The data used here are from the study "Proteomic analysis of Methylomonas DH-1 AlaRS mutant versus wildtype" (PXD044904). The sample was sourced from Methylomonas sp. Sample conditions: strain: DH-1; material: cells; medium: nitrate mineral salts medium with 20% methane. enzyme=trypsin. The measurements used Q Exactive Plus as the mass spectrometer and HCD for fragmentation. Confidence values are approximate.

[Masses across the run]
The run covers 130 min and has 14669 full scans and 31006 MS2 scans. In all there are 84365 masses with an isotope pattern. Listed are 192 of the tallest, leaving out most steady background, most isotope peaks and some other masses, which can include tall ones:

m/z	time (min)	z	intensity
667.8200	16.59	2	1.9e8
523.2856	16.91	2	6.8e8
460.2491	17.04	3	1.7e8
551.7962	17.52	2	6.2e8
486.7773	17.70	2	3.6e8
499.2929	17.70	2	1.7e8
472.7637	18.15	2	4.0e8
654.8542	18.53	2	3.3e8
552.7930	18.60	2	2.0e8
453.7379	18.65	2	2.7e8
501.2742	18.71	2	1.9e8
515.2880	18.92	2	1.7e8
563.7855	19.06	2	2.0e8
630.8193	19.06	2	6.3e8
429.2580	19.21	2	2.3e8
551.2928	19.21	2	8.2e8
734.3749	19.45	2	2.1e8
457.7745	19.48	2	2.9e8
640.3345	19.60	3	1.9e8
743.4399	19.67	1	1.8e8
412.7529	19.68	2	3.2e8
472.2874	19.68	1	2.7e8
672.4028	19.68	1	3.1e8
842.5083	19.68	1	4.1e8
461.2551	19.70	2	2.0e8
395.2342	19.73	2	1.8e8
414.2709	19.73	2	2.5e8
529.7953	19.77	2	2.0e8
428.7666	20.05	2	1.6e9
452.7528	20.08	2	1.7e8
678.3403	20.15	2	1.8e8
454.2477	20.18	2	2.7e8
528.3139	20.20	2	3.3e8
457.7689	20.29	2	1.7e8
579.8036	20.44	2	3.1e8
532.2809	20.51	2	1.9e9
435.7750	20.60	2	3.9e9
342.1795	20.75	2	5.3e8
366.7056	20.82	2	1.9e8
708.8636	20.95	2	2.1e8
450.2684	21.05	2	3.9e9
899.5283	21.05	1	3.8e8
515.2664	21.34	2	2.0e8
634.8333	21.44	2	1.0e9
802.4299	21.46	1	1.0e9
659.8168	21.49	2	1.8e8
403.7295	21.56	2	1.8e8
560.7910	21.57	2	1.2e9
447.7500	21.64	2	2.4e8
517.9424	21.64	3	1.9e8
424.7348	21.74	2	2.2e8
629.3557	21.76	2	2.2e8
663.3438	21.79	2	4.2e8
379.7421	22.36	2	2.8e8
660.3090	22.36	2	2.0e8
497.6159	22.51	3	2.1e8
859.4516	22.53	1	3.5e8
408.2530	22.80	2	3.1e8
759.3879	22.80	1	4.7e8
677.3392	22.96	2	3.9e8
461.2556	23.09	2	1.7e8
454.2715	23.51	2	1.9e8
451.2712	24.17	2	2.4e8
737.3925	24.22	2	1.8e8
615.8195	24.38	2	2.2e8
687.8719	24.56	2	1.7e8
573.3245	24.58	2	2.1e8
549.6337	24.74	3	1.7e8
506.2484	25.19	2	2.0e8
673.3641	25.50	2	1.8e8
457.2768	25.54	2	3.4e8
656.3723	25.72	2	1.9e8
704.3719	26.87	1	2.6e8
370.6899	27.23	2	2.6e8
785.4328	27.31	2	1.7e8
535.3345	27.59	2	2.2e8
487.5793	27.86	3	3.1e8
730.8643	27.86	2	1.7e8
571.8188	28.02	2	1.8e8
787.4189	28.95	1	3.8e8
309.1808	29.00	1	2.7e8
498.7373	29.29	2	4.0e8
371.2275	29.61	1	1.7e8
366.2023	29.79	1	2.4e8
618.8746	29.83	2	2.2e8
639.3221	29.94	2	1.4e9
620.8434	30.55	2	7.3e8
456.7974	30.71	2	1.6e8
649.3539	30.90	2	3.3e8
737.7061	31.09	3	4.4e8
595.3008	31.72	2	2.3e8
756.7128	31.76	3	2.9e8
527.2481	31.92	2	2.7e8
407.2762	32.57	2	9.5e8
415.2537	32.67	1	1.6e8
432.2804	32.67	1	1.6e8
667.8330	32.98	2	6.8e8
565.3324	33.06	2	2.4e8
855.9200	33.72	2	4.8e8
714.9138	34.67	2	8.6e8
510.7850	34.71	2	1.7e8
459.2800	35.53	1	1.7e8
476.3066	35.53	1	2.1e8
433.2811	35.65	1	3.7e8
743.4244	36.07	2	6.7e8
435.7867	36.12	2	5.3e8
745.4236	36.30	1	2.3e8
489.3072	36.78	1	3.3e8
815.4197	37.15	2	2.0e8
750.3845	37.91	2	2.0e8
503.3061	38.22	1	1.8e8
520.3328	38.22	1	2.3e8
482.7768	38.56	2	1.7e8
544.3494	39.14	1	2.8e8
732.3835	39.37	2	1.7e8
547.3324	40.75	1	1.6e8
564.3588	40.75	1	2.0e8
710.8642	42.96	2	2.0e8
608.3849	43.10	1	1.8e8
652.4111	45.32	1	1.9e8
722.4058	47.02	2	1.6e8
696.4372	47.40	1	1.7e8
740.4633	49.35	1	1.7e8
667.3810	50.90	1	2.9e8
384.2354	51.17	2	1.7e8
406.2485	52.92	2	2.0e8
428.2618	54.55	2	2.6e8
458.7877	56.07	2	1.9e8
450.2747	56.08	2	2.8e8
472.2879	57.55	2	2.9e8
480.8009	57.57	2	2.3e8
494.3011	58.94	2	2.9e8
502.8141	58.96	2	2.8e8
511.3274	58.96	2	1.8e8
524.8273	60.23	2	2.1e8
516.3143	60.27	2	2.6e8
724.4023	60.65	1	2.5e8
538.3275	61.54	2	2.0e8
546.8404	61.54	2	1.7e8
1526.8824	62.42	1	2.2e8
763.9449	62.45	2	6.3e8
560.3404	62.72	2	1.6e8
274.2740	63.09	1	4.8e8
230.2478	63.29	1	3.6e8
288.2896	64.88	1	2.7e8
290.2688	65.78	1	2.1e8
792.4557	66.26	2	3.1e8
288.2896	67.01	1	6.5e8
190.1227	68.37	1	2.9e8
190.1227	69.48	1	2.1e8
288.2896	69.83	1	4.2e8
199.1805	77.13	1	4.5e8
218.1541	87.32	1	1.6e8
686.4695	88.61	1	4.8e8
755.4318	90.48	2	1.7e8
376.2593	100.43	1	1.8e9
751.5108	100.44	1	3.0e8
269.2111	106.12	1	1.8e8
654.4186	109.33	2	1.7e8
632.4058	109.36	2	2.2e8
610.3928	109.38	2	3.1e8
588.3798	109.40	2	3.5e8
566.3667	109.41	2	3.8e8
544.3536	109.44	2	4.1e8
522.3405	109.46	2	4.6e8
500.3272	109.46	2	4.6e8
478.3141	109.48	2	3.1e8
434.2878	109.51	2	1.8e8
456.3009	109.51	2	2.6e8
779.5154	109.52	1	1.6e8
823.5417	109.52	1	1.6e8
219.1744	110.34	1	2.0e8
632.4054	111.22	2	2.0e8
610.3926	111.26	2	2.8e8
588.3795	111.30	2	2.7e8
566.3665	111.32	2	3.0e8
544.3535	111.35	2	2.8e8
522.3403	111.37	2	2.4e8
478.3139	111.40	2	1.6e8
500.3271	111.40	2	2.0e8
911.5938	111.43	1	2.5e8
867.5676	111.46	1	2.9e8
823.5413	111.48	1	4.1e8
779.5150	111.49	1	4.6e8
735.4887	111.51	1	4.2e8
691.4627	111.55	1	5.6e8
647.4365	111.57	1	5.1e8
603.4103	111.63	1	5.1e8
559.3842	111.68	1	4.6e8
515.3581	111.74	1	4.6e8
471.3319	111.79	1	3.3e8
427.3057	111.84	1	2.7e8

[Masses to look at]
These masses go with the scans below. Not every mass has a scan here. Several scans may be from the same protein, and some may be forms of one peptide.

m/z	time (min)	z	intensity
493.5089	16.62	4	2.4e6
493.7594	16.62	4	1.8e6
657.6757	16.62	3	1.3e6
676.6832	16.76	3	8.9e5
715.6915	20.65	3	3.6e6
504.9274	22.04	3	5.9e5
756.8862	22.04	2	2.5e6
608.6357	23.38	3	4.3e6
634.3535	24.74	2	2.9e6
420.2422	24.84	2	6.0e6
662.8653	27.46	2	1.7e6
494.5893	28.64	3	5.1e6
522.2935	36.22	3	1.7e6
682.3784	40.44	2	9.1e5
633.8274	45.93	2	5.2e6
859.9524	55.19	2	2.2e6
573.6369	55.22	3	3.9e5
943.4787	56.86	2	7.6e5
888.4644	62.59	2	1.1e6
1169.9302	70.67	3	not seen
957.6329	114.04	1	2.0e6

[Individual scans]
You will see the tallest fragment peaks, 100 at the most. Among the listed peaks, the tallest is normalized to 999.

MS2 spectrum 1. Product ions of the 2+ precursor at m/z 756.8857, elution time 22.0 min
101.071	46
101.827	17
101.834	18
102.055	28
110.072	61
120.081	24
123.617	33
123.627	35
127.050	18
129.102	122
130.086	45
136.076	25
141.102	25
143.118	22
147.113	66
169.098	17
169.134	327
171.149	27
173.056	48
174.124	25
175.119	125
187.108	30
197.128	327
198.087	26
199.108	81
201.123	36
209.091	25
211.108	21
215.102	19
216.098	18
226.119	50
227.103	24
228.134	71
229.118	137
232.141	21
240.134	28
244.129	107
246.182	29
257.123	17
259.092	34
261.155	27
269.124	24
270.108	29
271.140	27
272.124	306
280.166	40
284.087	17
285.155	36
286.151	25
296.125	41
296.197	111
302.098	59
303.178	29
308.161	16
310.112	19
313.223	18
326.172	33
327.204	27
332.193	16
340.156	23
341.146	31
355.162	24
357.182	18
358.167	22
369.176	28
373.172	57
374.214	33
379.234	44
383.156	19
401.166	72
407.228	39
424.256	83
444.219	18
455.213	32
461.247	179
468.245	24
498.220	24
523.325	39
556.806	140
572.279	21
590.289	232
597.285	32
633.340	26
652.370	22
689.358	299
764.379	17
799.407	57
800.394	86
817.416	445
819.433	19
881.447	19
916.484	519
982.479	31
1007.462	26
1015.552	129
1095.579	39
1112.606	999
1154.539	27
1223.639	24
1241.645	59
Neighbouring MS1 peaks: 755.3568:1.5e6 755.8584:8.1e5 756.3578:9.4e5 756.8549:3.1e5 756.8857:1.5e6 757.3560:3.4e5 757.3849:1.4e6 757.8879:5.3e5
Fragment ions: 175.119 (y1+) | 303.178 (y2+) | 374.214 (y3+) | 461.247 (y4+) | 590.289 (y5+) | 689.358 (y6+) | 817.416 (y7+) | 916.484 (y8+) | 1015.552 (y9+) | 1112.606 (y10+) | 556.806 (y10++) | 1241.645 (y11+) | 173.056 (b2+) | 272.124 (b3+) | 401.166 (b4+) | 498.220 (b5+) | 597.285 (b6+) | 286.151 (y2-NH3+) | 444.219 (y4-NH3+) | 572.279 (y5-H2O+) | 799.407 (y7-H2O+) | 800.394 (y7-NH3+) | 1095.579 (y10-NH3+) | 1223.639 (y11-H2O+) | 383.156 (b4-H2O+) | 244.129 (a3+) | 373.172 (a4+) | 169.134 (int(PV-CO)) | 187.108 (int(DV-CO)) | 197.128 (int(PV)) | 199.108 (int(EP-CO)) | 201.123 (int(VE-CO)) | 209.091 (int(EP-H2O)) | 211.108 (int(VE-H2O)) | 215.102 (int(DV)) | 227.103 (int(EP)) | 228.134 (int(VQ)) | 229.118 (int(VE)) | 296.197 (int(PVV)) | 308.161 (int(VEP-H2O)) | 326.172 (int(VEP)) | 327.204 (int(VVQ)) | 424.256 (int(PVVQ)) | 523.325 (int(PVVQV)) | 652.370 (int(PVVQVE)) | 101.071 (Imm-Q) | 102.055 (Imm-E)
Rank 1: GDVEPVVQVESAQR
Chance of being right: 99%
Source protein: Tol-Pal system protein TolQ (tolQ, A0A177NPG7, Methylomonas koyamae)

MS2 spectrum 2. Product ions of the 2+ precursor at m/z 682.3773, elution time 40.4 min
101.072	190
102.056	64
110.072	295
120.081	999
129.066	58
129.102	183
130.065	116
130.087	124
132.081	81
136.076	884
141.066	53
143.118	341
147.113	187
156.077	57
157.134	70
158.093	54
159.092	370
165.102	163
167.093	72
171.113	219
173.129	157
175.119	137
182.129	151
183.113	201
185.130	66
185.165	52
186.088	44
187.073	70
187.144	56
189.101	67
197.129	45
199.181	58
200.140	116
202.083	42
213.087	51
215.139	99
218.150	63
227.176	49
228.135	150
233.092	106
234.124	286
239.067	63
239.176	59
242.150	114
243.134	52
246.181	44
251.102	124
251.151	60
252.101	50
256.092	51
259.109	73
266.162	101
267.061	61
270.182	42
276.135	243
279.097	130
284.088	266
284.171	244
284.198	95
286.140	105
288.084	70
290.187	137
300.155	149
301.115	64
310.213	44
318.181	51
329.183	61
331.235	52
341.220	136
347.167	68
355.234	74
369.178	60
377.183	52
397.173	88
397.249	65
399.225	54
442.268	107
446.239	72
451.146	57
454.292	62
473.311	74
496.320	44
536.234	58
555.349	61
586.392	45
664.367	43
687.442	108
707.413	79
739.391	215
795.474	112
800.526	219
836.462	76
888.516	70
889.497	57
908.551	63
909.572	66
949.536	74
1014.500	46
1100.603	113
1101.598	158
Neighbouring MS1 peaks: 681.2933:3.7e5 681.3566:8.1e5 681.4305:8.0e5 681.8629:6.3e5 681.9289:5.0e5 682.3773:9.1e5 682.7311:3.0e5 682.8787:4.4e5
Fragment ions: 147.113 (y1+) | 246.181 (y2+) | 473.311 (y4+) | 586.392 (y5+) | 687.442 (y6+) | 800.526 (y7+) | 279.097 (b2+) | 451.146 (b4+) | 129.102 (y1-H2O+) | 130.087 (y1-NH3+) | 251.102 (a2+) | 136.076 (Imm-Y)
Rank 1: YDN(deam)GILTLNLVK
Chance of being right: 95%
Source protein: Heat-shock protein Hsp20 (A1507_01805, A0A177N2Z5, Methylomonas koyamae)

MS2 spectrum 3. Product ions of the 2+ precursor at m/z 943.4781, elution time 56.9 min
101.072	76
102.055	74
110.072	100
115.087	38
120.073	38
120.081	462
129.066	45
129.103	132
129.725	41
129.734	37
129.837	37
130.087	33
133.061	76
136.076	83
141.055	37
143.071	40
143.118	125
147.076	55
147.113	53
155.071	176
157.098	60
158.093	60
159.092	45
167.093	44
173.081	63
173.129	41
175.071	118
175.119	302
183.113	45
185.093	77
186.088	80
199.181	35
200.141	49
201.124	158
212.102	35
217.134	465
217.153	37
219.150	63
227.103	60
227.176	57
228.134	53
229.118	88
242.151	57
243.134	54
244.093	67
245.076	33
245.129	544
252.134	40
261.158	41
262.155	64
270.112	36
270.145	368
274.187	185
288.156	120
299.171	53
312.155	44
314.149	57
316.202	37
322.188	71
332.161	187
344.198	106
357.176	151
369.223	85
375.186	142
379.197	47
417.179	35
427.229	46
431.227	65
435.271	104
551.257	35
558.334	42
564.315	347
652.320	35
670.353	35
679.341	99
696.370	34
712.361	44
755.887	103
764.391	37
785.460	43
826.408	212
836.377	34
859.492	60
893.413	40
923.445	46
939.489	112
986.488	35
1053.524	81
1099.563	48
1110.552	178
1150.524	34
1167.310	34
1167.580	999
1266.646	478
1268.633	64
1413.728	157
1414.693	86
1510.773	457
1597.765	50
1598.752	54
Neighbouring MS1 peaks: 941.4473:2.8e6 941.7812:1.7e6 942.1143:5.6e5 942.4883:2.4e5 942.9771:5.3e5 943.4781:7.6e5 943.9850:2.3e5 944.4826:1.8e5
Fragment ions: 175.119 (y1+) | 322.188 (y2+) | 435.271 (y3+) | 564.315 (y4+) | 679.341 (y5+) | 826.408 (y6+) | 939.489 (y7+) | 1053.524 (y8+) | 1110.552 (y9+) | 1167.580 (y10+) | 1266.646 (y11+) | 1413.728 (y12+) | 1510.773 (y13+) | 755.887 (y13++) | 175.071 (b2+) | 288.156 (b3+) | 375.186 (b4+) | 158.093 (y1-NH3+) | 270.145 (b3-H2O+) | 357.176 (b4-H2O+) | 147.076 (a2+) | 129.103 (int(VG-CO)) | 157.098 (int(VG)) | 173.129 (int(SL-CO)) | 183.113 (int(SL-H2O)) | 185.093 (int(SP)) | 200.141 (int(NL-CO)) | 201.124 (int(SL)) | 217.134 (int(PF-CO)) | 228.134 (int(NL)) | 243.134 (int(EL)) | 245.076 (int(DE)) | 245.129 (int(PF)) | 261.158 (int(LF)) | 314.149 (int(SPF-H2O)) | 332.161 (int(SPF)) | 344.198 (int(PFV)) | 431.227 (int(SPFV)) | 102.055 (Imm-E) | 120.081 (Imm-F)
Rank 1: SSLSPFVGGNLFDELFR with an M+1 precursor
Chance of being right: 99%
Source protein: Heat-shock protein Hsp20 (A1507_01805, A0A177N2Z5, Methylomonas koyamae)

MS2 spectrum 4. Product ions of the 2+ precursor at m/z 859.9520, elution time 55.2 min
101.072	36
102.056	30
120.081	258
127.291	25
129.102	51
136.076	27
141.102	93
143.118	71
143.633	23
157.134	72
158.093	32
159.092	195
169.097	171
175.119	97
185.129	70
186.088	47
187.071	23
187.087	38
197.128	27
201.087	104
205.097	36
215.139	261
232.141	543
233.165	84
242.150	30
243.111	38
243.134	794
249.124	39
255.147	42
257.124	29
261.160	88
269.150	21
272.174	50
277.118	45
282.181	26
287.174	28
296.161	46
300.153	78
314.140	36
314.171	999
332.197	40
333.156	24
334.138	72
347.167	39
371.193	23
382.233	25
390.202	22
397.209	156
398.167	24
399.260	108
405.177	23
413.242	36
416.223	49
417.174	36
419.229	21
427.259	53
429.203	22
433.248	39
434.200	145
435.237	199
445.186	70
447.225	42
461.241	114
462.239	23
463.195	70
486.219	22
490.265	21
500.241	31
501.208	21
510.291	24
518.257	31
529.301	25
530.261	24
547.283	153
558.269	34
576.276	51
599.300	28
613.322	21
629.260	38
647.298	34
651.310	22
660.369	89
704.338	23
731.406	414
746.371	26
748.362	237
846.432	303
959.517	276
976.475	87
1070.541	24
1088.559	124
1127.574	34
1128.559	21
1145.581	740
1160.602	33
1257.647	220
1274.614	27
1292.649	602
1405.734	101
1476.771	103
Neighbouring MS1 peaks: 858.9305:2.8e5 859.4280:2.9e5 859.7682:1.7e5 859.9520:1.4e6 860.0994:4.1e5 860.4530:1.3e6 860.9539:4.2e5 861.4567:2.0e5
Fragment ions: 175.119 (y1+) | 232.141 (y2+) | 347.167 (y3+) | 434.200 (y4+) | 547.283 (y5+) | 660.369 (y6+) | 731.406 (y7+) | 846.432 (y8+) | 959.517 (y9+) | 1088.559 (y10+) | 1145.581 (y11+) | 1292.649 (y12+) | 1405.734 (y13+) | 1476.771 (y14+) | 243.134 (b2+) | 314.171 (b3+) | 427.259 (b4+) | 158.093 (y1-NH3+) | 417.174 (y4-NH3+) | 530.261 (y5-NH3+) | 1070.541 (y10-H2O+) | 1127.574 (y11-H2O+) | 1128.559 (y11-NH3+) | 296.161 (b3-H2O+) | 215.139 (a2+) | 399.260 (a4+) | 157.134 (int(AL-CO)) | 185.129 (int(AL)) | 187.071 (int(GE)) | 201.087 (int(EA)) | 205.097 (int(FG)) | 233.165 (int(LF-CO)) | 261.160 (int(LF)) | 300.153 (int(GEI)) | 332.197 (int(ALF)) | 334.138 (int(FGE)) | 413.242 (int(IDAL)) | 447.225 (int(LFGE)) | 461.241 (int(EALF)) | 102.056 (Imm-E) | 120.081 (Imm-F)
Rank 1: IEALFGEIDALLSDGR
Chance of being right: 99%
Source protein: Cytochrome P450 (A1507_07525, A0A177NND6, Methylomonas koyamae)

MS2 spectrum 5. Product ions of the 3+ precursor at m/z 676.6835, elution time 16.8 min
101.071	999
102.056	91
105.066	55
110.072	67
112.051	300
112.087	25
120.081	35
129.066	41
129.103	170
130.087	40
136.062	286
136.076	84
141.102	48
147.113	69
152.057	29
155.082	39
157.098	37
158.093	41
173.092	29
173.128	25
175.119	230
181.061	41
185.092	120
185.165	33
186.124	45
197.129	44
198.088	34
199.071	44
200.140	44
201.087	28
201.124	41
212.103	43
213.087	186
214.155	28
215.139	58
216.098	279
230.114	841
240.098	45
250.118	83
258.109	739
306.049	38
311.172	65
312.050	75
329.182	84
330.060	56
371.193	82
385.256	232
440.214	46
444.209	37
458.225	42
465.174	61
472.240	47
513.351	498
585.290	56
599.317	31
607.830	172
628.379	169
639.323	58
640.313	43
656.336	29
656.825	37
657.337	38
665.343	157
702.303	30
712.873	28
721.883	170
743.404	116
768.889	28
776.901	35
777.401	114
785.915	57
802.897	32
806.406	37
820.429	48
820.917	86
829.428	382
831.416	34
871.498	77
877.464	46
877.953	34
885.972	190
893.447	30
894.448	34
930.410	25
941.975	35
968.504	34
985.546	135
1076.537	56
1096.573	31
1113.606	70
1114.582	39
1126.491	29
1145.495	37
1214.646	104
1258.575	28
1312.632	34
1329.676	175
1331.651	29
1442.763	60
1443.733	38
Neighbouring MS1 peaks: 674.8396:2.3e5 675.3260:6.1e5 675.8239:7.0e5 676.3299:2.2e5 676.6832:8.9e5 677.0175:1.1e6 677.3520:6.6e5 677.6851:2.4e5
Fragment ions: 175.119 (y1+) | 385.256 (y3+) | 513.351 (y4+) | 628.379 (y5+) | 743.404 (y6+) | 871.498 (y7+) | 985.546 (y8+) | 1113.606 (y9+) | 1214.646 (y10+) | 607.830 (y10++) | 1329.676 (y11+) | 665.343 (y11++) | 1442.763 (y12+) | 721.883 (y12++) | 785.915 (y13++) | 829.428 (y14++) | 885.972 (y15++) | 129.066 (b1+) | 258.109 (b2+) | 371.193 (b3+) | 458.225 (b4+) | 158.093 (y1-NH3+) | 1096.573 (y9-NH3+) | 599.317 (y10-NH3++) | 656.336 (y11-H2O++) | 656.825 (y11-NH3++) | 712.873 (y12-H2O++) | 776.901 (y13-H2O++) | 777.401 (y13-NH3++) | 820.429 (y14-H2O++) | 820.917 (y14-NH3++) | 877.464 (y15-NH3++) | 941.975 (y16-NH3++) | 240.098 (b2-H2O+) | 440.214 (b4-H2O+) | 101.071 (a1+) | 230.114 (a2+) | 173.128 (int(IS-CO)) | 198.088 (int(SQ-H2O)) | 201.124 (int(IS)) | 216.098 (int(SQ)) | 311.172 (int(ISQ-H2O)) | 329.182 (int(ISQ)) | 444.209 (int(SQID)) | 102.056 (Imm-E) | 112.087 (Imm-R-NH3)
Rank 1: (cam)-AEISQIDTQNKDDKPLR
Chance of being right: 80%
Other contenders: AE(cam)ISQIDTQNKDDKPLR (5%)
Too few site-determining ions to place the modification firmly.
Source protein: Heat-shock protein Hsp20 (A1507_01805, A0A177N2Z5, Methylomonas koyamae)

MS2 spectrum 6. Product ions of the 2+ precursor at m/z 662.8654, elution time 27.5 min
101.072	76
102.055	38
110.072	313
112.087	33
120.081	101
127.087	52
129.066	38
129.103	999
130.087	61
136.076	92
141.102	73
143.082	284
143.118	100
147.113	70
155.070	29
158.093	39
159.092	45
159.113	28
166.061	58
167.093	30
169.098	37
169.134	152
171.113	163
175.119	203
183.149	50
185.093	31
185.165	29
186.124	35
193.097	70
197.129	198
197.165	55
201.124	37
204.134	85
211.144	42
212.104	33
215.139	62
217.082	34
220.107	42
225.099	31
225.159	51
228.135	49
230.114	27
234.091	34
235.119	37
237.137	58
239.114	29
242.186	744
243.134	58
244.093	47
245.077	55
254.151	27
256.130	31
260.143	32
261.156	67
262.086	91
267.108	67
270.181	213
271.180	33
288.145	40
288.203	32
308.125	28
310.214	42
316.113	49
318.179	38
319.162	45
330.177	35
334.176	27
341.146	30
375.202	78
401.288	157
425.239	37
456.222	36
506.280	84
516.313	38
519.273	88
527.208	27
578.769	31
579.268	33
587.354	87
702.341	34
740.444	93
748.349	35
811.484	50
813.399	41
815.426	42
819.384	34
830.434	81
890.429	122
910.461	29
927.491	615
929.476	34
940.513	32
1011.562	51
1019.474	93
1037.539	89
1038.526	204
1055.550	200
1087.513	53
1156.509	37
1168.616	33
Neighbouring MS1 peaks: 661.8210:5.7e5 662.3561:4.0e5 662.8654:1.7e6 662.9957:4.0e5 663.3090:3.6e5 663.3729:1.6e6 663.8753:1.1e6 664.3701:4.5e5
Fragment ions: 175.119 (y1+) | 288.203 (y2+) | 401.288 (y3+) | 516.313 (y4+) | 587.354 (y5+) | 830.434 (y7+) | 927.491 (y8+) | 1055.550 (y9+) | 270.181 (b2+) | 158.093 (y1-NH3+) | 271.180 (y2-NH3+) | 910.461 (y8-NH3+) | 1038.526 (y9-NH3+) | 519.273 (y9-H2O++) | 129.103 (a1+) | 242.186 (a2+) | 212.104 (int(PN)) | 244.093 (int(NE)) | 316.113 (int(EAD)) | 341.146 (int(PNE)) | 527.208 (int(PNEAD)) | 101.072 (Imm-Q) | 102.055 (Imm-E) | 112.087 (Imm-R-NH3)
Rank 1: (cam)-VIQPNEADLIR
Chance of being right: 70%
Source protein: Cytochrome P450 (A1507_07525, A0A177NND6, Methylomonas koyamae), if the peptide is right

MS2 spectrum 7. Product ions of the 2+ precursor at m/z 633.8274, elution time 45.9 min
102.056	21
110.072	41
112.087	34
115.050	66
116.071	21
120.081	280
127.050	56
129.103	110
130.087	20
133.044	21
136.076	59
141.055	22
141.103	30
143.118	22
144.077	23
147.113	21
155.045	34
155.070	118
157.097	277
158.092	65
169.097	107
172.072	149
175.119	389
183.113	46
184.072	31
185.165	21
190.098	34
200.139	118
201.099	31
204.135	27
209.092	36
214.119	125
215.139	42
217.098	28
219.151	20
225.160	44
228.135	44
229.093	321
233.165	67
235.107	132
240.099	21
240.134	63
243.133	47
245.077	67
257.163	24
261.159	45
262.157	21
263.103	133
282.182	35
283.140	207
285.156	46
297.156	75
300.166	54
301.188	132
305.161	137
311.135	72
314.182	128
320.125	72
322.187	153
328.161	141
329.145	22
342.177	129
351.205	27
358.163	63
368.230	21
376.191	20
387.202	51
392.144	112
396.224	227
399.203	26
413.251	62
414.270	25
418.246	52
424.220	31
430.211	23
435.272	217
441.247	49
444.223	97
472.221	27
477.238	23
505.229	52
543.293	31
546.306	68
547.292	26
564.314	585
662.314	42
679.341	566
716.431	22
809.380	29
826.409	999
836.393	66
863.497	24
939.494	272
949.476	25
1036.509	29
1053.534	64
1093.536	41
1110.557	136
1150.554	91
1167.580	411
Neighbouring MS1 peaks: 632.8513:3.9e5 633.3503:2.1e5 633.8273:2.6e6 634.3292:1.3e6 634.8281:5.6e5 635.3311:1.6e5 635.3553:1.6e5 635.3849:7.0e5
Fragment ions: 175.119 (y1+) | 322.187 (y2+) | 435.272 (y3+) | 564.314 (y4+) | 679.341 (y5+) | 826.409 (y6+) | 939.494 (y7+) | 1053.534 (y8+) | 1110.557 (y9+) | 1167.580 (y10+) | 157.097 (b2+) | 214.119 (b3+) | 328.161 (b4+) | 441.247 (b5+) | 158.092 (y1-NH3+) | 305.161 (y2-NH3+) | 418.246 (y3-NH3+) | 546.306 (y4-H2O+) | 547.292 (y4-NH3+) | 662.314 (y5-NH3+) | 809.380 (y6-NH3+) | 1036.509 (y8-NH3+) | 1093.536 (y9-NH3+) | 1150.554 (y10-NH3+) | 311.135 (b4-NH3+) | 424.220 (b5-NH3+) | 129.103 (a2+) | 300.166 (a4+) | 413.251 (a5+) | 115.050 (int(GG)) | 144.077 (int(GN-CO)) | 172.072 (int(GN)) | 200.139 (int(NL-CO)) | 215.139 (int(EL-CO)) | 228.135 (int(NL)) | 229.093 (int(GGN)) | 233.165 (int(LF-CO)) | 235.107 (int(FD-CO)) | 243.133 (int(EL)) | 245.077 (int(DE)) | 261.159 (int(LF)) | 263.103 (int(FD)) | 285.156 (int(GNL)) | 342.177 (int(GGNL)) | 358.163 (int(DEL)) | 392.144 (int(FDE)) | 505.229 (int(LFDE)) | 102.056 (Imm-E) | 112.087 (Imm-R-NH3) | 120.081 (Imm-F)
Rank 1: VGGNLFDELFR
Chance of being right: 99%
Source protein: Heat-shock protein Hsp20 (A1507_01805, A0A177N2Z5, Methylomonas koyamae)

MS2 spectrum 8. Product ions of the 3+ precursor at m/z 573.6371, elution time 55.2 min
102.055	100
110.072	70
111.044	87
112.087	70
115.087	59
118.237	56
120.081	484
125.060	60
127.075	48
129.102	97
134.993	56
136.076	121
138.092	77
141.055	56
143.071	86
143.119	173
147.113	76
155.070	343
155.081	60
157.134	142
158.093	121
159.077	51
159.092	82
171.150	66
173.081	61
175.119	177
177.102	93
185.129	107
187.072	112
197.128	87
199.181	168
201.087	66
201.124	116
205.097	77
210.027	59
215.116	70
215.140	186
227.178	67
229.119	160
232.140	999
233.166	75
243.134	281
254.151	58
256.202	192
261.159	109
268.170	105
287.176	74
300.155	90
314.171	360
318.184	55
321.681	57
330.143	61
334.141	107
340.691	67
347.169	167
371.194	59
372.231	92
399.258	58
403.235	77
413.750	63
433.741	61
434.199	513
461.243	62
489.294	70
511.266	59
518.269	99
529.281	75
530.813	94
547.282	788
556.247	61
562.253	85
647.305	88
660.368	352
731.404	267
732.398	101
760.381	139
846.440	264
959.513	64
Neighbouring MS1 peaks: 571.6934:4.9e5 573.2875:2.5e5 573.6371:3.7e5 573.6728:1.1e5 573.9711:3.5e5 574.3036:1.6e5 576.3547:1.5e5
The same neutral mass as scan 4, at another charge and at about the same time. Shared peaks include that scan's y2+, y3+, y4+, y5+, y6+, y7+, y8+ and y9+.
Fragment ions: 175.119 (y1+) | 232.140 (y2+) | 347.169 (y3+) | 434.199 (y4+) | 547.282 (y5+) | 660.368 (y6+) | 731.404 (y7+) | 846.440 (y8+) | 959.513 (y9+) | 243.134 (b2+) | 314.171 (b3+) | 760.381 (b7+) | 158.093 (y1-NH3+) | 215.116 (y2-NH3+) | 330.143 (y3-NH3+) | 321.681 (y6-H2O++) | 215.140 (a2+) | 157.134 (int(AL-CO)) | 159.077 (int(GE-CO)) | 177.102 (int(FG-CO)) | 185.129 (int(AL)) | 187.072 (int(GE)) | 199.181 (int(LL-CO)) | 201.087 (int(EA)) | 201.124 (int(LS)) | 205.097 (int(FG)) | 227.178 (int(LL)) | 229.119 (int(ID)) | 233.166 (int(LF-CO)) | 261.159 (int(LF)) | 300.155 (int(GEI)) | 334.141 (int(FGE)) | 461.243 (int(EALF)) | 102.055 (Imm-E) | 112.087 (Imm-R-NH3) | 120.081 (Imm-F)
Rank 1: IEALFGEIDALLSDGR
Chance of being right: 99%
Source protein: Cytochrome P450 (A1507_07525, A0A177NND6, Methylomonas koyamae)

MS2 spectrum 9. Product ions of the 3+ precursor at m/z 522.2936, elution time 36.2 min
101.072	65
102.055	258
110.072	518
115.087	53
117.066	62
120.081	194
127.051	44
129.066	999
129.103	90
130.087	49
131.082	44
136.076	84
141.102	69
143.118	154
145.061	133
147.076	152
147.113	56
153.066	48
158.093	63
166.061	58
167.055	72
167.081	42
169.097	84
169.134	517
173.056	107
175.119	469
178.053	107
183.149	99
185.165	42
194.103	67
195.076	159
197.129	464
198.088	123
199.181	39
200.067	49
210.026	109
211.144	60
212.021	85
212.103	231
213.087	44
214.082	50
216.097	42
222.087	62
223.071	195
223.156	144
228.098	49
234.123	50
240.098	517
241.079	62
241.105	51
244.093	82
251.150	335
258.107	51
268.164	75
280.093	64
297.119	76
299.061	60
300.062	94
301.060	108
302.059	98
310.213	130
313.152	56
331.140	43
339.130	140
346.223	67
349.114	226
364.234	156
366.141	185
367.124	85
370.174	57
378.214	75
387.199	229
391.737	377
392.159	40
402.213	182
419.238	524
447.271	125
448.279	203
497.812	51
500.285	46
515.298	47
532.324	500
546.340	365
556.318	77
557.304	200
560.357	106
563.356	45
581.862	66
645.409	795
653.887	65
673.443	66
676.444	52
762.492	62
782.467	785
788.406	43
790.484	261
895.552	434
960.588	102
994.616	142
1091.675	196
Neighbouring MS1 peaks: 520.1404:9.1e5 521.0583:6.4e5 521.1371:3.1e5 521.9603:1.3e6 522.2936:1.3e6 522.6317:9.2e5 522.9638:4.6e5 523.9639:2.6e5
Fragment ions: 175.119 (y1+) | 419.238 (y3+) | 532.324 (y4+) | 645.409 (y5+) | 782.467 (y6+) | 391.737 (y6++) | 895.552 (y7+) | 448.279 (y7++) | 994.616 (y8+) | 497.812 (y8++) | 1091.675 (y9+) | 546.340 (y9++) | 581.862 (y10++) | 653.887 (y12++) | 258.107 (b2+) | 158.093 (y1-NH3+) | 402.213 (y3-NH3+) | 515.298 (y4-NH3+) | 240.098 (b2-H2O+) | 241.079 (b2-NH3+) | 297.119 (b3-H2O+) | 102.055 (a1+) | 117.066 (int(GS-CO)) | 127.051 (int(GS-H2O)) | 141.102 (int(AP-CO)) | 145.061 (int(GS)) | 169.097 (int(AP)) | 169.134 (int(PV-CO)) | 183.149 (int(LP-CO)) | 197.129 (int(PV)) | 198.088 (int(GSA-H2O)) | 211.144 (int(LP)) | 216.097 (int(GSA)) | 223.156 (int(LH-CO)) | 251.150 (int(LH)) | 268.164 (int(APV)) | 310.213 (int(PVL)) | 313.152 (int(GSAP)) | 364.234 (int(LHL)) | 447.271 (int(PVLH)) | 560.357 (int(PVLHL)) | 673.443 (int(PVLHLL)) | 101.072 (Imm-Q) | 110.072 (Imm-H) | 120.081 (Imm-F)
Rank 1: EQGSAPVLHLLPFR with an M+1 precursor
Chance of being right: 99%
Source protein: Cytochrome P450 (A1507_07525, A0A177NND6, Methylomonas koyamae)

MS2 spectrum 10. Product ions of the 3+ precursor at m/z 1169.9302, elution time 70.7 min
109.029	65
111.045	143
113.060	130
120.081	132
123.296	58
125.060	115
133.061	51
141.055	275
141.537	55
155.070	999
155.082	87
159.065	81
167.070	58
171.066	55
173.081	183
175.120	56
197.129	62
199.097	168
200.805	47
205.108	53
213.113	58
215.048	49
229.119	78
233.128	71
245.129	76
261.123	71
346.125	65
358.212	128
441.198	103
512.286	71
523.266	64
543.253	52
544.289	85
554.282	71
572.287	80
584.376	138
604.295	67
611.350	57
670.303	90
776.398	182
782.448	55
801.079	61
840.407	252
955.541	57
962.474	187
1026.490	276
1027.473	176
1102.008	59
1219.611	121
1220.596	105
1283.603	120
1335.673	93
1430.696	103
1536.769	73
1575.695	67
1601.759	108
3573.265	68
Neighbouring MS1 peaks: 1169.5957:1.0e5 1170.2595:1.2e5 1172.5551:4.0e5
Fragment ions: 175.120 (y1+) | 523.266 (y4+) | 670.303 (y5+) | 840.407 (y7+) | 1026.490 (y8+) | 1430.696 (y12+) | 229.119 (b2+) | 572.287 (b5+) | 441.198 (b4-H2O+) | 554.282 (b5-H2O+) | 346.125 (int(DET)) | 358.212 (int(LPF)) | 120.081 (Imm-F)
Rank 1: LDETLPFLATVGSTSPYIGLFGTVWGIM(ox)NSFR with an M+2 precursor
Chance of being right: 90%
Source protein: Tol-Pal system protein TolQ (tolQ, A0A177NPG7, Methylomonas koyamae)

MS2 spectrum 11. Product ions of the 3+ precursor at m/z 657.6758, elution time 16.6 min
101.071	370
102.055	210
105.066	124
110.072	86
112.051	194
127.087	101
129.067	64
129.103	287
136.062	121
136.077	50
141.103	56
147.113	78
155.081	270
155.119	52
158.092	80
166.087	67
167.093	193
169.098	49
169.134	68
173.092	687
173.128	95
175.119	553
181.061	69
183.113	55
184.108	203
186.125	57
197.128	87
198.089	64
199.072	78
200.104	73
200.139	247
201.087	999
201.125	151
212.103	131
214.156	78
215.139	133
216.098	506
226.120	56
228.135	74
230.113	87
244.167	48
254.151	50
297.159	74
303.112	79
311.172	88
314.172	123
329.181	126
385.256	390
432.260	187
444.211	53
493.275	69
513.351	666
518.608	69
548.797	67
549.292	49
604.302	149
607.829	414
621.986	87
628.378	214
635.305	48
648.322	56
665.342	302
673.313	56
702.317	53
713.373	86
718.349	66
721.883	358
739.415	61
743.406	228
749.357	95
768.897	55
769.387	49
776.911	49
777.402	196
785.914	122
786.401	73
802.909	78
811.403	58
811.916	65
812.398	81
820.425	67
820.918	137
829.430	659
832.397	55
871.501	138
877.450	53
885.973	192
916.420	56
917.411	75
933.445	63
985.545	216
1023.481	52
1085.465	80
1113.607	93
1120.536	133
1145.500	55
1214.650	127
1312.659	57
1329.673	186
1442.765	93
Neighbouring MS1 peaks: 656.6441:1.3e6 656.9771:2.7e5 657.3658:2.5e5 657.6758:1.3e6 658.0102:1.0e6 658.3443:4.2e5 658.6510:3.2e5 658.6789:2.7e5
Fragment ions: 175.119 (y1+) | 385.256 (y3+) | 513.351 (y4+) | 628.378 (y5+) | 743.406 (y6+) | 871.501 (y7+) | 985.545 (y8+) | 493.275 (y8++) | 1113.607 (y9+) | 1214.650 (y10+) | 607.829 (y10++) | 1329.673 (y11+) | 665.342 (y11++) | 1442.765 (y12+) | 721.883 (y12++) | 785.914 (y13++) | 829.430 (y14++) | 885.973 (y15++) | 201.087 (b2+) | 314.172 (b3+) | 158.092 (y1-NH3+) | 548.797 (y9-NH3++) | 1312.659 (y11-NH3+) | 713.373 (y12-NH3++) | 776.911 (y13-H2O++) | 777.402 (y13-NH3++) | 820.425 (y14-H2O++) | 820.918 (y14-NH3++) | 877.450 (y15-NH3++) | 173.092 (a2+) | 173.128 (int(IS-CO)) | 183.113 (int(IS-H2O)) | 198.089 (int(SQ-H2O)) | 201.125 (int(IS)) | 212.103 (int(TQ-H2O)) | 216.098 (int(SQ)) | 230.113 (int(TQ)) | 311.172 (int(ISQ-H2O)) | 329.181 (int(ISQ)) | 444.211 (int(SQID)) | 101.071 (Imm-Q) | 102.055 (Imm-E)
Rank 1: AEISQIDTQNKDDKPLR
Chance of being right: 99%
Source protein: Heat-shock protein Hsp20 (A1507_01805, A0A177N2Z5, Methylomonas koyamae)

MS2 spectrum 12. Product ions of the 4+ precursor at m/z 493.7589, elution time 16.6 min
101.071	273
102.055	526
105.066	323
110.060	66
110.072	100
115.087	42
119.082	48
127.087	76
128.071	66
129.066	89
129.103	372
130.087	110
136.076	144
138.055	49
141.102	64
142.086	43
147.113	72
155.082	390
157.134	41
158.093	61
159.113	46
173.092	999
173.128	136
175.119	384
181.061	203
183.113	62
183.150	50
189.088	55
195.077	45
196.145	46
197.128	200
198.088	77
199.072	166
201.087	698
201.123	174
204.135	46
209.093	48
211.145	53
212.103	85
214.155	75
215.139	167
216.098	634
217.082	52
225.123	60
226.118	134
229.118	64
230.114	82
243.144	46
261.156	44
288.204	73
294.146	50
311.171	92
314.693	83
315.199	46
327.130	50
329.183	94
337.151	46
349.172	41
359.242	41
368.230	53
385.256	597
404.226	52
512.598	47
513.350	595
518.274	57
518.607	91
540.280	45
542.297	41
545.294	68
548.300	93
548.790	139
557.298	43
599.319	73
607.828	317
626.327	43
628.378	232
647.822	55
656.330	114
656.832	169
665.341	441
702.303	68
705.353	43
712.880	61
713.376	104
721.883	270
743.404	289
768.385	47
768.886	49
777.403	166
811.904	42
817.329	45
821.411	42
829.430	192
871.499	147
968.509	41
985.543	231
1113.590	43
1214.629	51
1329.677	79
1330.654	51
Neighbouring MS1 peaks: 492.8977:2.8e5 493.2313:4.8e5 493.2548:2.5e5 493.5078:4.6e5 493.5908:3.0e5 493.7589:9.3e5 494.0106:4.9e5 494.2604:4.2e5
Fragment ions: 175.119 (y1+) | 288.204 (y2+) | 385.256 (y3+) | 513.350 (y4+) | 628.378 (y5+) | 314.693 (y5++) | 743.404 (y6+) | 871.499 (y7+) | 985.543 (y8+) | 329.183 (y8+++) | 607.828 (y10++) | 1329.677 (y11+) | 665.341 (y11++) | 721.883 (y12++) | 829.430 (y14++) | 201.087 (b2+) | 158.093 (y1-NH3+) | 368.230 (y3-NH3+) | 968.509 (y8-NH3+) | 548.300 (y9-H2O++) | 548.790 (y9-NH3++) | 599.319 (y10-NH3++) | 656.330 (y11-H2O++) | 656.832 (y11-NH3++) | 712.880 (y12-H2O++) | 713.376 (y12-NH3++) | 777.403 (y13-NH3++) | 173.092 (a2+) | 173.128 (int(IS-CO)) | 183.113 (int(IS-H2O)) | 183.150 (int(PL-CO)) | 189.088 (int(DT-CO)) | 198.088 (int(SQ-H2O)) | 199.072 (int(DT-H2O)) | 201.123 (int(IS)) | 211.145 (int(PL)) | 212.103 (int(TQ-H2O)) | 216.098 (int(SQ)) | 217.082 (int(DT)) | 229.118 (int(ID)) | 230.114 (int(TQ)) | 243.144 (int(NK)) | 101.071 (Imm-Q) | 102.055 (Imm-E)
Rank 1: AEISQIDTQNKDDKPLR with an M+1 precursor
Chance of being right: 99%
Source protein: Heat-shock protein Hsp20 (A1507_01805, A0A177N2Z5, Methylomonas koyamae)

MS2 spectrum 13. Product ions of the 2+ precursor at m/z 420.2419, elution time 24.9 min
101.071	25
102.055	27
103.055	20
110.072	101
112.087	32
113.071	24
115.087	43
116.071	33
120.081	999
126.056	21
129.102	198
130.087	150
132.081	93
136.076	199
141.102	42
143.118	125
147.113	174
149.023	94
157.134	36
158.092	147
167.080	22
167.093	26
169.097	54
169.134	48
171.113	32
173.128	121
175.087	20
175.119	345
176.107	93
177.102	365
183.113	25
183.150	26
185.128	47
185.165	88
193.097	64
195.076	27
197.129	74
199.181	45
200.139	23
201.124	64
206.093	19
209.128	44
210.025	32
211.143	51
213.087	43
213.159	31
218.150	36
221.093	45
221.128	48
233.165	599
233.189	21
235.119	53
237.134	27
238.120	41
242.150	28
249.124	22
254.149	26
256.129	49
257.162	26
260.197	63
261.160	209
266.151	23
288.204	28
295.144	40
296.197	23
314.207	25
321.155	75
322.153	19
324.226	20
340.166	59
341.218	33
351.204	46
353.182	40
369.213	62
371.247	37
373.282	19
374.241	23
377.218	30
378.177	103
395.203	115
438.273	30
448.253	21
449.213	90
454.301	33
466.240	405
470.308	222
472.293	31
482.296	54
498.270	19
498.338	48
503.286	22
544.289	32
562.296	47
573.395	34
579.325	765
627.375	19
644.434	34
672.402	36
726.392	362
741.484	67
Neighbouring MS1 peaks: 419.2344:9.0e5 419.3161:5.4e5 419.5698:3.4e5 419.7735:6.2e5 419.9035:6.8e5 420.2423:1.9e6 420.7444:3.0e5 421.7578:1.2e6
Fragment ions: 175.119 (y1+) | 395.203 (y3+) | 466.240 (y4+) | 579.325 (y5+) | 726.392 (y6+) | 261.160 (b2+) | 374.241 (b3+) | 158.092 (y1-NH3+) | 321.155 (y2-NH3+) | 378.177 (y3-NH3+) | 449.213 (y4-NH3+) | 562.296 (y5-NH3+) | 233.165 (a2+) | 157.134 (int(LA-CO)) | 185.128 (int(LA)) | 193.097 (int(GY-CO)) | 221.093 (int(GY)) | 242.150 (int(LAG)) | 112.087 (Imm-R-NH3) | 120.081 (Imm-F) | 136.076 (Imm-Y)
Rank 1: IFLAGYR
Chance of being right: 98%
Source protein: Tol-Pal system protein TolQ (tolQ, A0A177NPG7, Methylomonas koyamae)

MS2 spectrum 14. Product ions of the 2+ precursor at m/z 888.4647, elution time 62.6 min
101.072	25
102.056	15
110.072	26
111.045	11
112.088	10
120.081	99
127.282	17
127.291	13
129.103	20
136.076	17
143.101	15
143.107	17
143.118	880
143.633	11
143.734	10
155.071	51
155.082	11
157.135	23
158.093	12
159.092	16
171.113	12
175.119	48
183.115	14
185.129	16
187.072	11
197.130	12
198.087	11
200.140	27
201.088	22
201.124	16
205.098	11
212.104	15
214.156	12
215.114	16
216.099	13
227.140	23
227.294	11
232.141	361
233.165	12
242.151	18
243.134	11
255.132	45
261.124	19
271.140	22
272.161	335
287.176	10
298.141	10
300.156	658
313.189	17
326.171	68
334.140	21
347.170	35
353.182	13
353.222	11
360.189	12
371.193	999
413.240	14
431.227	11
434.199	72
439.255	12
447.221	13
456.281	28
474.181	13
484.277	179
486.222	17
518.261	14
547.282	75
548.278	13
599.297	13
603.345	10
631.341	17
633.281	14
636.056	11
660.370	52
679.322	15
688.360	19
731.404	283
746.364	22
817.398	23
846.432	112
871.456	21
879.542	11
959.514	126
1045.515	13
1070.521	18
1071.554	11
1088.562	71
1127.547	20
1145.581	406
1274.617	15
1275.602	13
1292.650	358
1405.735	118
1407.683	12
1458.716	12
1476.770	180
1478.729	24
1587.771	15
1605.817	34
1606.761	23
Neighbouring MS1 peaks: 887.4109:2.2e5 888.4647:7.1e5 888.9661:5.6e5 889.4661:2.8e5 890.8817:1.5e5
Against scan 8, the neutral mass is about 57.03 Da heavier. The peaks in common include that scan's y2+, y3+, y4+, y5+, y6+, y7+, y8+ and y9+. Shifted by that mass: scan 8's b2+ to 300.156, b3+ to 371.193.
Fragment ions: 175.119 (y1+) | 232.141 (y2+) | 347.170 (y3+) | 434.199 (y4+) | 547.282 (y5+) | 660.370 (y6+) | 731.404 (y7+) | 846.432 (y8+) | 959.514 (y9+) | 1088.562 (y10+) | 1145.581 (y11+) | 1292.650 (y12+) | 1405.735 (y13+) | 1476.770 (y14+) | 1605.817 (y15+) | 171.113 (b1+) | 300.156 (b2+) | 371.193 (b3+) | 484.277 (b4+) | 631.341 (b5+) | 688.360 (b6+) | 1045.515 (b9+) | 158.093 (y1-NH3+) | 215.114 (y2-NH3+) | 353.182 (b3-H2O+) | 143.118 (a1+) | 272.161 (a2+) | 456.281 (a4+) | 157.135 (int(AL-CO)) | 183.115 (int(LS-H2O)) | 185.129 (int(AL)) | 187.072 (int(GE)) | 201.088 (int(EA)) | 201.124 (int(LS)) | 205.098 (int(FG)) | 243.134 (int(EI)) | 334.140 (int(FGE)) | 413.240 (int(IDAL)) | 447.221 (int(LFGE)) | 102.056 (Imm-E) | 112.088 (Imm-R-NH3) | 120.081 (Imm-F)
Rank 1: (cam)-IEALFGEIDALLSDGR
Chance of being right: 90%
Source protein: Cytochrome P450 (A1507_07525, A0A177NND6, Methylomonas koyamae)

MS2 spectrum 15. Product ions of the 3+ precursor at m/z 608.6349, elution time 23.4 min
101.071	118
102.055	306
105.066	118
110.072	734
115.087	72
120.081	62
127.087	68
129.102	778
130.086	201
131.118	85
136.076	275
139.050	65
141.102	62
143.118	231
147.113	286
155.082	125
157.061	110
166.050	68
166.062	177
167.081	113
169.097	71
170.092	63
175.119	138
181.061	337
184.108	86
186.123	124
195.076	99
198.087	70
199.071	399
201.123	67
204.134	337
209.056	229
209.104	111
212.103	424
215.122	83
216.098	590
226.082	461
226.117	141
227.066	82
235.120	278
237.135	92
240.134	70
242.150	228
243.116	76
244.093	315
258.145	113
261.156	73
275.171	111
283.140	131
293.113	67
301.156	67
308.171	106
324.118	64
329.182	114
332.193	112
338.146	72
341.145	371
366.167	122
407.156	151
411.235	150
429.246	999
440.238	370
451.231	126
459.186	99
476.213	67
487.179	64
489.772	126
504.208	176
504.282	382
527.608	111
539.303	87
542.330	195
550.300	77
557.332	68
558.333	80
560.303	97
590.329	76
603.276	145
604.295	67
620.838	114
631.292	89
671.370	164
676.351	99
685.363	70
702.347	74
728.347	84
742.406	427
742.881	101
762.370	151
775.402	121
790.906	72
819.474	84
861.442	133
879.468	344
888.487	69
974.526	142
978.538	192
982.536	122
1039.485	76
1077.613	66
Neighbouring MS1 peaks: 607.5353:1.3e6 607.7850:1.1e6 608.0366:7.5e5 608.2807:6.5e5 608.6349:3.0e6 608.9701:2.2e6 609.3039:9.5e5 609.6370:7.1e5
Fragment ions: 147.113 (y1+) | 204.134 (y2+) | 275.171 (y3+) | 332.193 (y4+) | 429.246 (y5+) | 542.330 (y6+) | 671.370 (y7+) | 742.406 (y8+) | 879.468 (y9+) | 440.238 (y9++) | 978.538 (y10+) | 489.772 (y10++) | 1077.613 (y11+) | 539.303 (y11++) | 620.838 (y12++) | 685.363 (y13++) | 790.906 (y15++) | 527.608 (y15+++) | 244.093 (b2+) | 341.145 (b3+) | 129.102 (y1-H2O+) | 130.086 (y1-NH3+) | 186.123 (y2-H2O+) | 258.145 (y3-NH3+) | 676.351 (y13-H2O++) | 226.082 (b2-H2O+) | 227.066 (b2-NH3+) | 324.118 (b3-NH3+) | 102.055 (a1+) | 216.098 (a2+) | 127.087 (int(PG-CO)) | 155.082 (int(PG)) | 184.108 (int(NP-CO)) | 209.104 (int(HA)) | 212.103 (int(NP)) | 226.117 (int(PGA)) | 237.135 (int(VH)) | 283.140 (int(PGAG)) | 293.113 (int(EY)) | 308.171 (int(VHA)) | 338.146 (int(HAE)) | 407.156 (int(NEY)) | 451.231 (int(HAEL)) | 504.208 (int(PNEY)) | 603.276 (int(PNEYV)) | 702.347 (int(PNEYVV)) | 110.072 (Imm-H) | 136.076 (Imm-Y)
Rank 1: ENPNEYVVHAELPGAGK
Chance of being right: 99%
Source protein: Heat-shock protein Hsp20 (A1507_01805, A0A177N2Z5, Methylomonas koyamae)
Probable second peptide in the scan: LQLVGDVNTTR, charge 2, m/z 608.34; its peaks: 175.119 (y1+) | 242.150 (b2+) | 590.329 (y5+) | 762.370 (y7+) | 861.442 (y8+) | 974.526 (y9+)

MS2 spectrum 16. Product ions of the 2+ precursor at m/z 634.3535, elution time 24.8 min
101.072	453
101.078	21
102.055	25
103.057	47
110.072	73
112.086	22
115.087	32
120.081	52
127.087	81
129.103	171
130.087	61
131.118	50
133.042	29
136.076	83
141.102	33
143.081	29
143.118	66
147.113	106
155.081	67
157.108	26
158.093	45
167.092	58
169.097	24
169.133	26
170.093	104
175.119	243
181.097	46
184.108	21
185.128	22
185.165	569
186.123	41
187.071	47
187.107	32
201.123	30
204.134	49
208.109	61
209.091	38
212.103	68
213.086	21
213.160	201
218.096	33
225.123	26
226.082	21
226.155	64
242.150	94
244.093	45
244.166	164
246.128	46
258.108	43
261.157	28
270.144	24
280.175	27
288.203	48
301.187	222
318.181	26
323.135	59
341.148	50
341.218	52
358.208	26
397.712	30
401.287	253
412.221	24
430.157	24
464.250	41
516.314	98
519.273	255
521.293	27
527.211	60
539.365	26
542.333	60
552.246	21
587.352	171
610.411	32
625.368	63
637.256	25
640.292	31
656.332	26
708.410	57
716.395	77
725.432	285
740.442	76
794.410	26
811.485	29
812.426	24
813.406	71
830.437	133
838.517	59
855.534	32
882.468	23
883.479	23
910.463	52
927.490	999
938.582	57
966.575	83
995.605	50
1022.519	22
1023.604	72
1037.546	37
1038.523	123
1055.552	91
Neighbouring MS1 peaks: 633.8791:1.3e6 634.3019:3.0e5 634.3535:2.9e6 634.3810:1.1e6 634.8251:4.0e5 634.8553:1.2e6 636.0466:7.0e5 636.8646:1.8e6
Fragment ions: 175.119 (y1+) | 288.203 (y2+) | 401.287 (y3+) | 516.314 (y4+) | 587.352 (y5+) | 716.395 (y6+) | 830.437 (y7+) | 927.490 (y8+) | 464.250 (y8++) | 1055.552 (y9+) | 213.160 (b2+) | 341.218 (b3+) | 157.108 (y1-H2O+) | 158.093 (y1-NH3+) | 812.426 (y7-H2O+) | 813.406 (y7-NH3+) | 910.463 (y8-NH3+) | 1037.546 (y9-H2O+) | 1038.523 (y9-NH3+) | 519.273 (y9-H2O++) | 185.165 (a2+) | 184.108 (int(PN-CO)) | 187.071 (int(AD)) | 212.103 (int(PN)) | 226.082 (int(NE-H2O)) | 242.150 (int(IQ)) | 244.093 (int(NE)) | 323.135 (int(PNE-H2O)) | 341.148 (int(PNE)) | 430.157 (int(NEAD)) | 527.211 (int(PNEAD)) | 640.292 (int(PNEADL)) | 101.072 (Imm-Q) | 102.055 (Imm-E) | 112.086 (Imm-R-NH3)
Rank 1: VIQPNEADLIR
Chance of being right: 99%
Source protein: Cytochrome P450 (A1507_07525, A0A177NND6, Methylomonas koyamae)
Probable second peptide in the scan: RVGILADLQGPK, charge 2, m/z 633.88; its peaks: 147.113 (y1+) | 244.166 (y2+) | 301.187 (y3+) | 539.365 (b5+) | 542.333 (y5+) | 725.432 (b7+) | 838.517 (b8+) | 966.575 (b9+)

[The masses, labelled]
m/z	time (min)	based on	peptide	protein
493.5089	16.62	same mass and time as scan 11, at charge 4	AEISQIDTQNKDDKPLR	Heat-shock protein Hsp20 (A0A177N2Z5)
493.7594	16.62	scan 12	AEISQIDTQNKDDKPLR with an M+1 precursor	Heat-shock protein Hsp20 (A0A177N2Z5)
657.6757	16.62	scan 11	AEISQIDTQNKDDKPLR	Heat-shock protein Hsp20 (A0A177N2Z5)
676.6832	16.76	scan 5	(cam)-AEISQIDTQNKDDKPLR (site uncertain)	Heat-shock protein Hsp20 (A0A177N2Z5)
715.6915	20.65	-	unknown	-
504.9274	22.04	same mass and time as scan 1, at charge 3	GDVEPVVQVESAQR	tolQ
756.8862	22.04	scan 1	GDVEPVVQVESAQR	tolQ
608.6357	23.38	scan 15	ENPNEYVVHAELPGAGK	Heat-shock protein Hsp20 (A0A177N2Z5)
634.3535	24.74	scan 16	VIQPNEADLIR	Cytochrome P450 (A0A177NND6)
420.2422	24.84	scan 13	IFLAGYR	tolQ
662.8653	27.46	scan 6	(cam)-VIQPNEADLIR (uncertain)	Cytochrome P450 (A0A177NND6), if the peptide is right
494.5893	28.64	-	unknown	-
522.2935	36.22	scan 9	EQGSAPVLHLLPFR with an M+1 precursor	Cytochrome P450 (A0A177NND6)
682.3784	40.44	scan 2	YDN(deam)GILTLNLVK	Heat-shock protein Hsp20 (A0A177N2Z5)
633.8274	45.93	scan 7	VGGNLFDELFR	Heat-shock protein Hsp20 (A0A177N2Z5)
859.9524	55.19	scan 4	IEALFGEIDALLSDGR	Cytochrome P450 (A0A177NND6)
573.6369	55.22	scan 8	IEALFGEIDALLSDGR	Cytochrome P450 (A0A177NND6)
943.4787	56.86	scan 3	SSLSPFVGGNLFDELFR with an M+1 precursor	Heat-shock protein Hsp20 (A0A177N2Z5)
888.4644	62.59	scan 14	(cam)-IEALFGEIDALLSDGR	Cytochrome P450 (A0A177NND6)
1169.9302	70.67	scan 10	LDETLPFLATVGSTSPYIGLFGTVWGIM(ox)NSFR with an M+2 precursor	tolQ
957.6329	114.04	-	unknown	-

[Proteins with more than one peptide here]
- Scans 1, 10 and 13: 3 peptides of Tol-Pal system protein TolQ (tolQ, A0A177NPG7, Methylomonas koyamae). These scans cover residues 83-89, 98-111 and 124-155 of its 225 residues.
- Scans 2, 3, 5, 7, 11, 12 and 15: 5 peptides of Heat-shock protein Hsp20 (A1507_01805, A0A177N2Z5, Methylomonas koyamae). These scans cover residues 2-18, 44-60, 76-92 and 119-130 of its 142 residues.
- Scans 4, 8, 9, 14 and 16: 3 peptides of Cytochrome P450 (A1507_07525, A0A177NND6, Methylomonas koyamae). These scans cover residues 44-57, 181-196 and 374-384 of its 677 residues. Scan 6 may belong here too.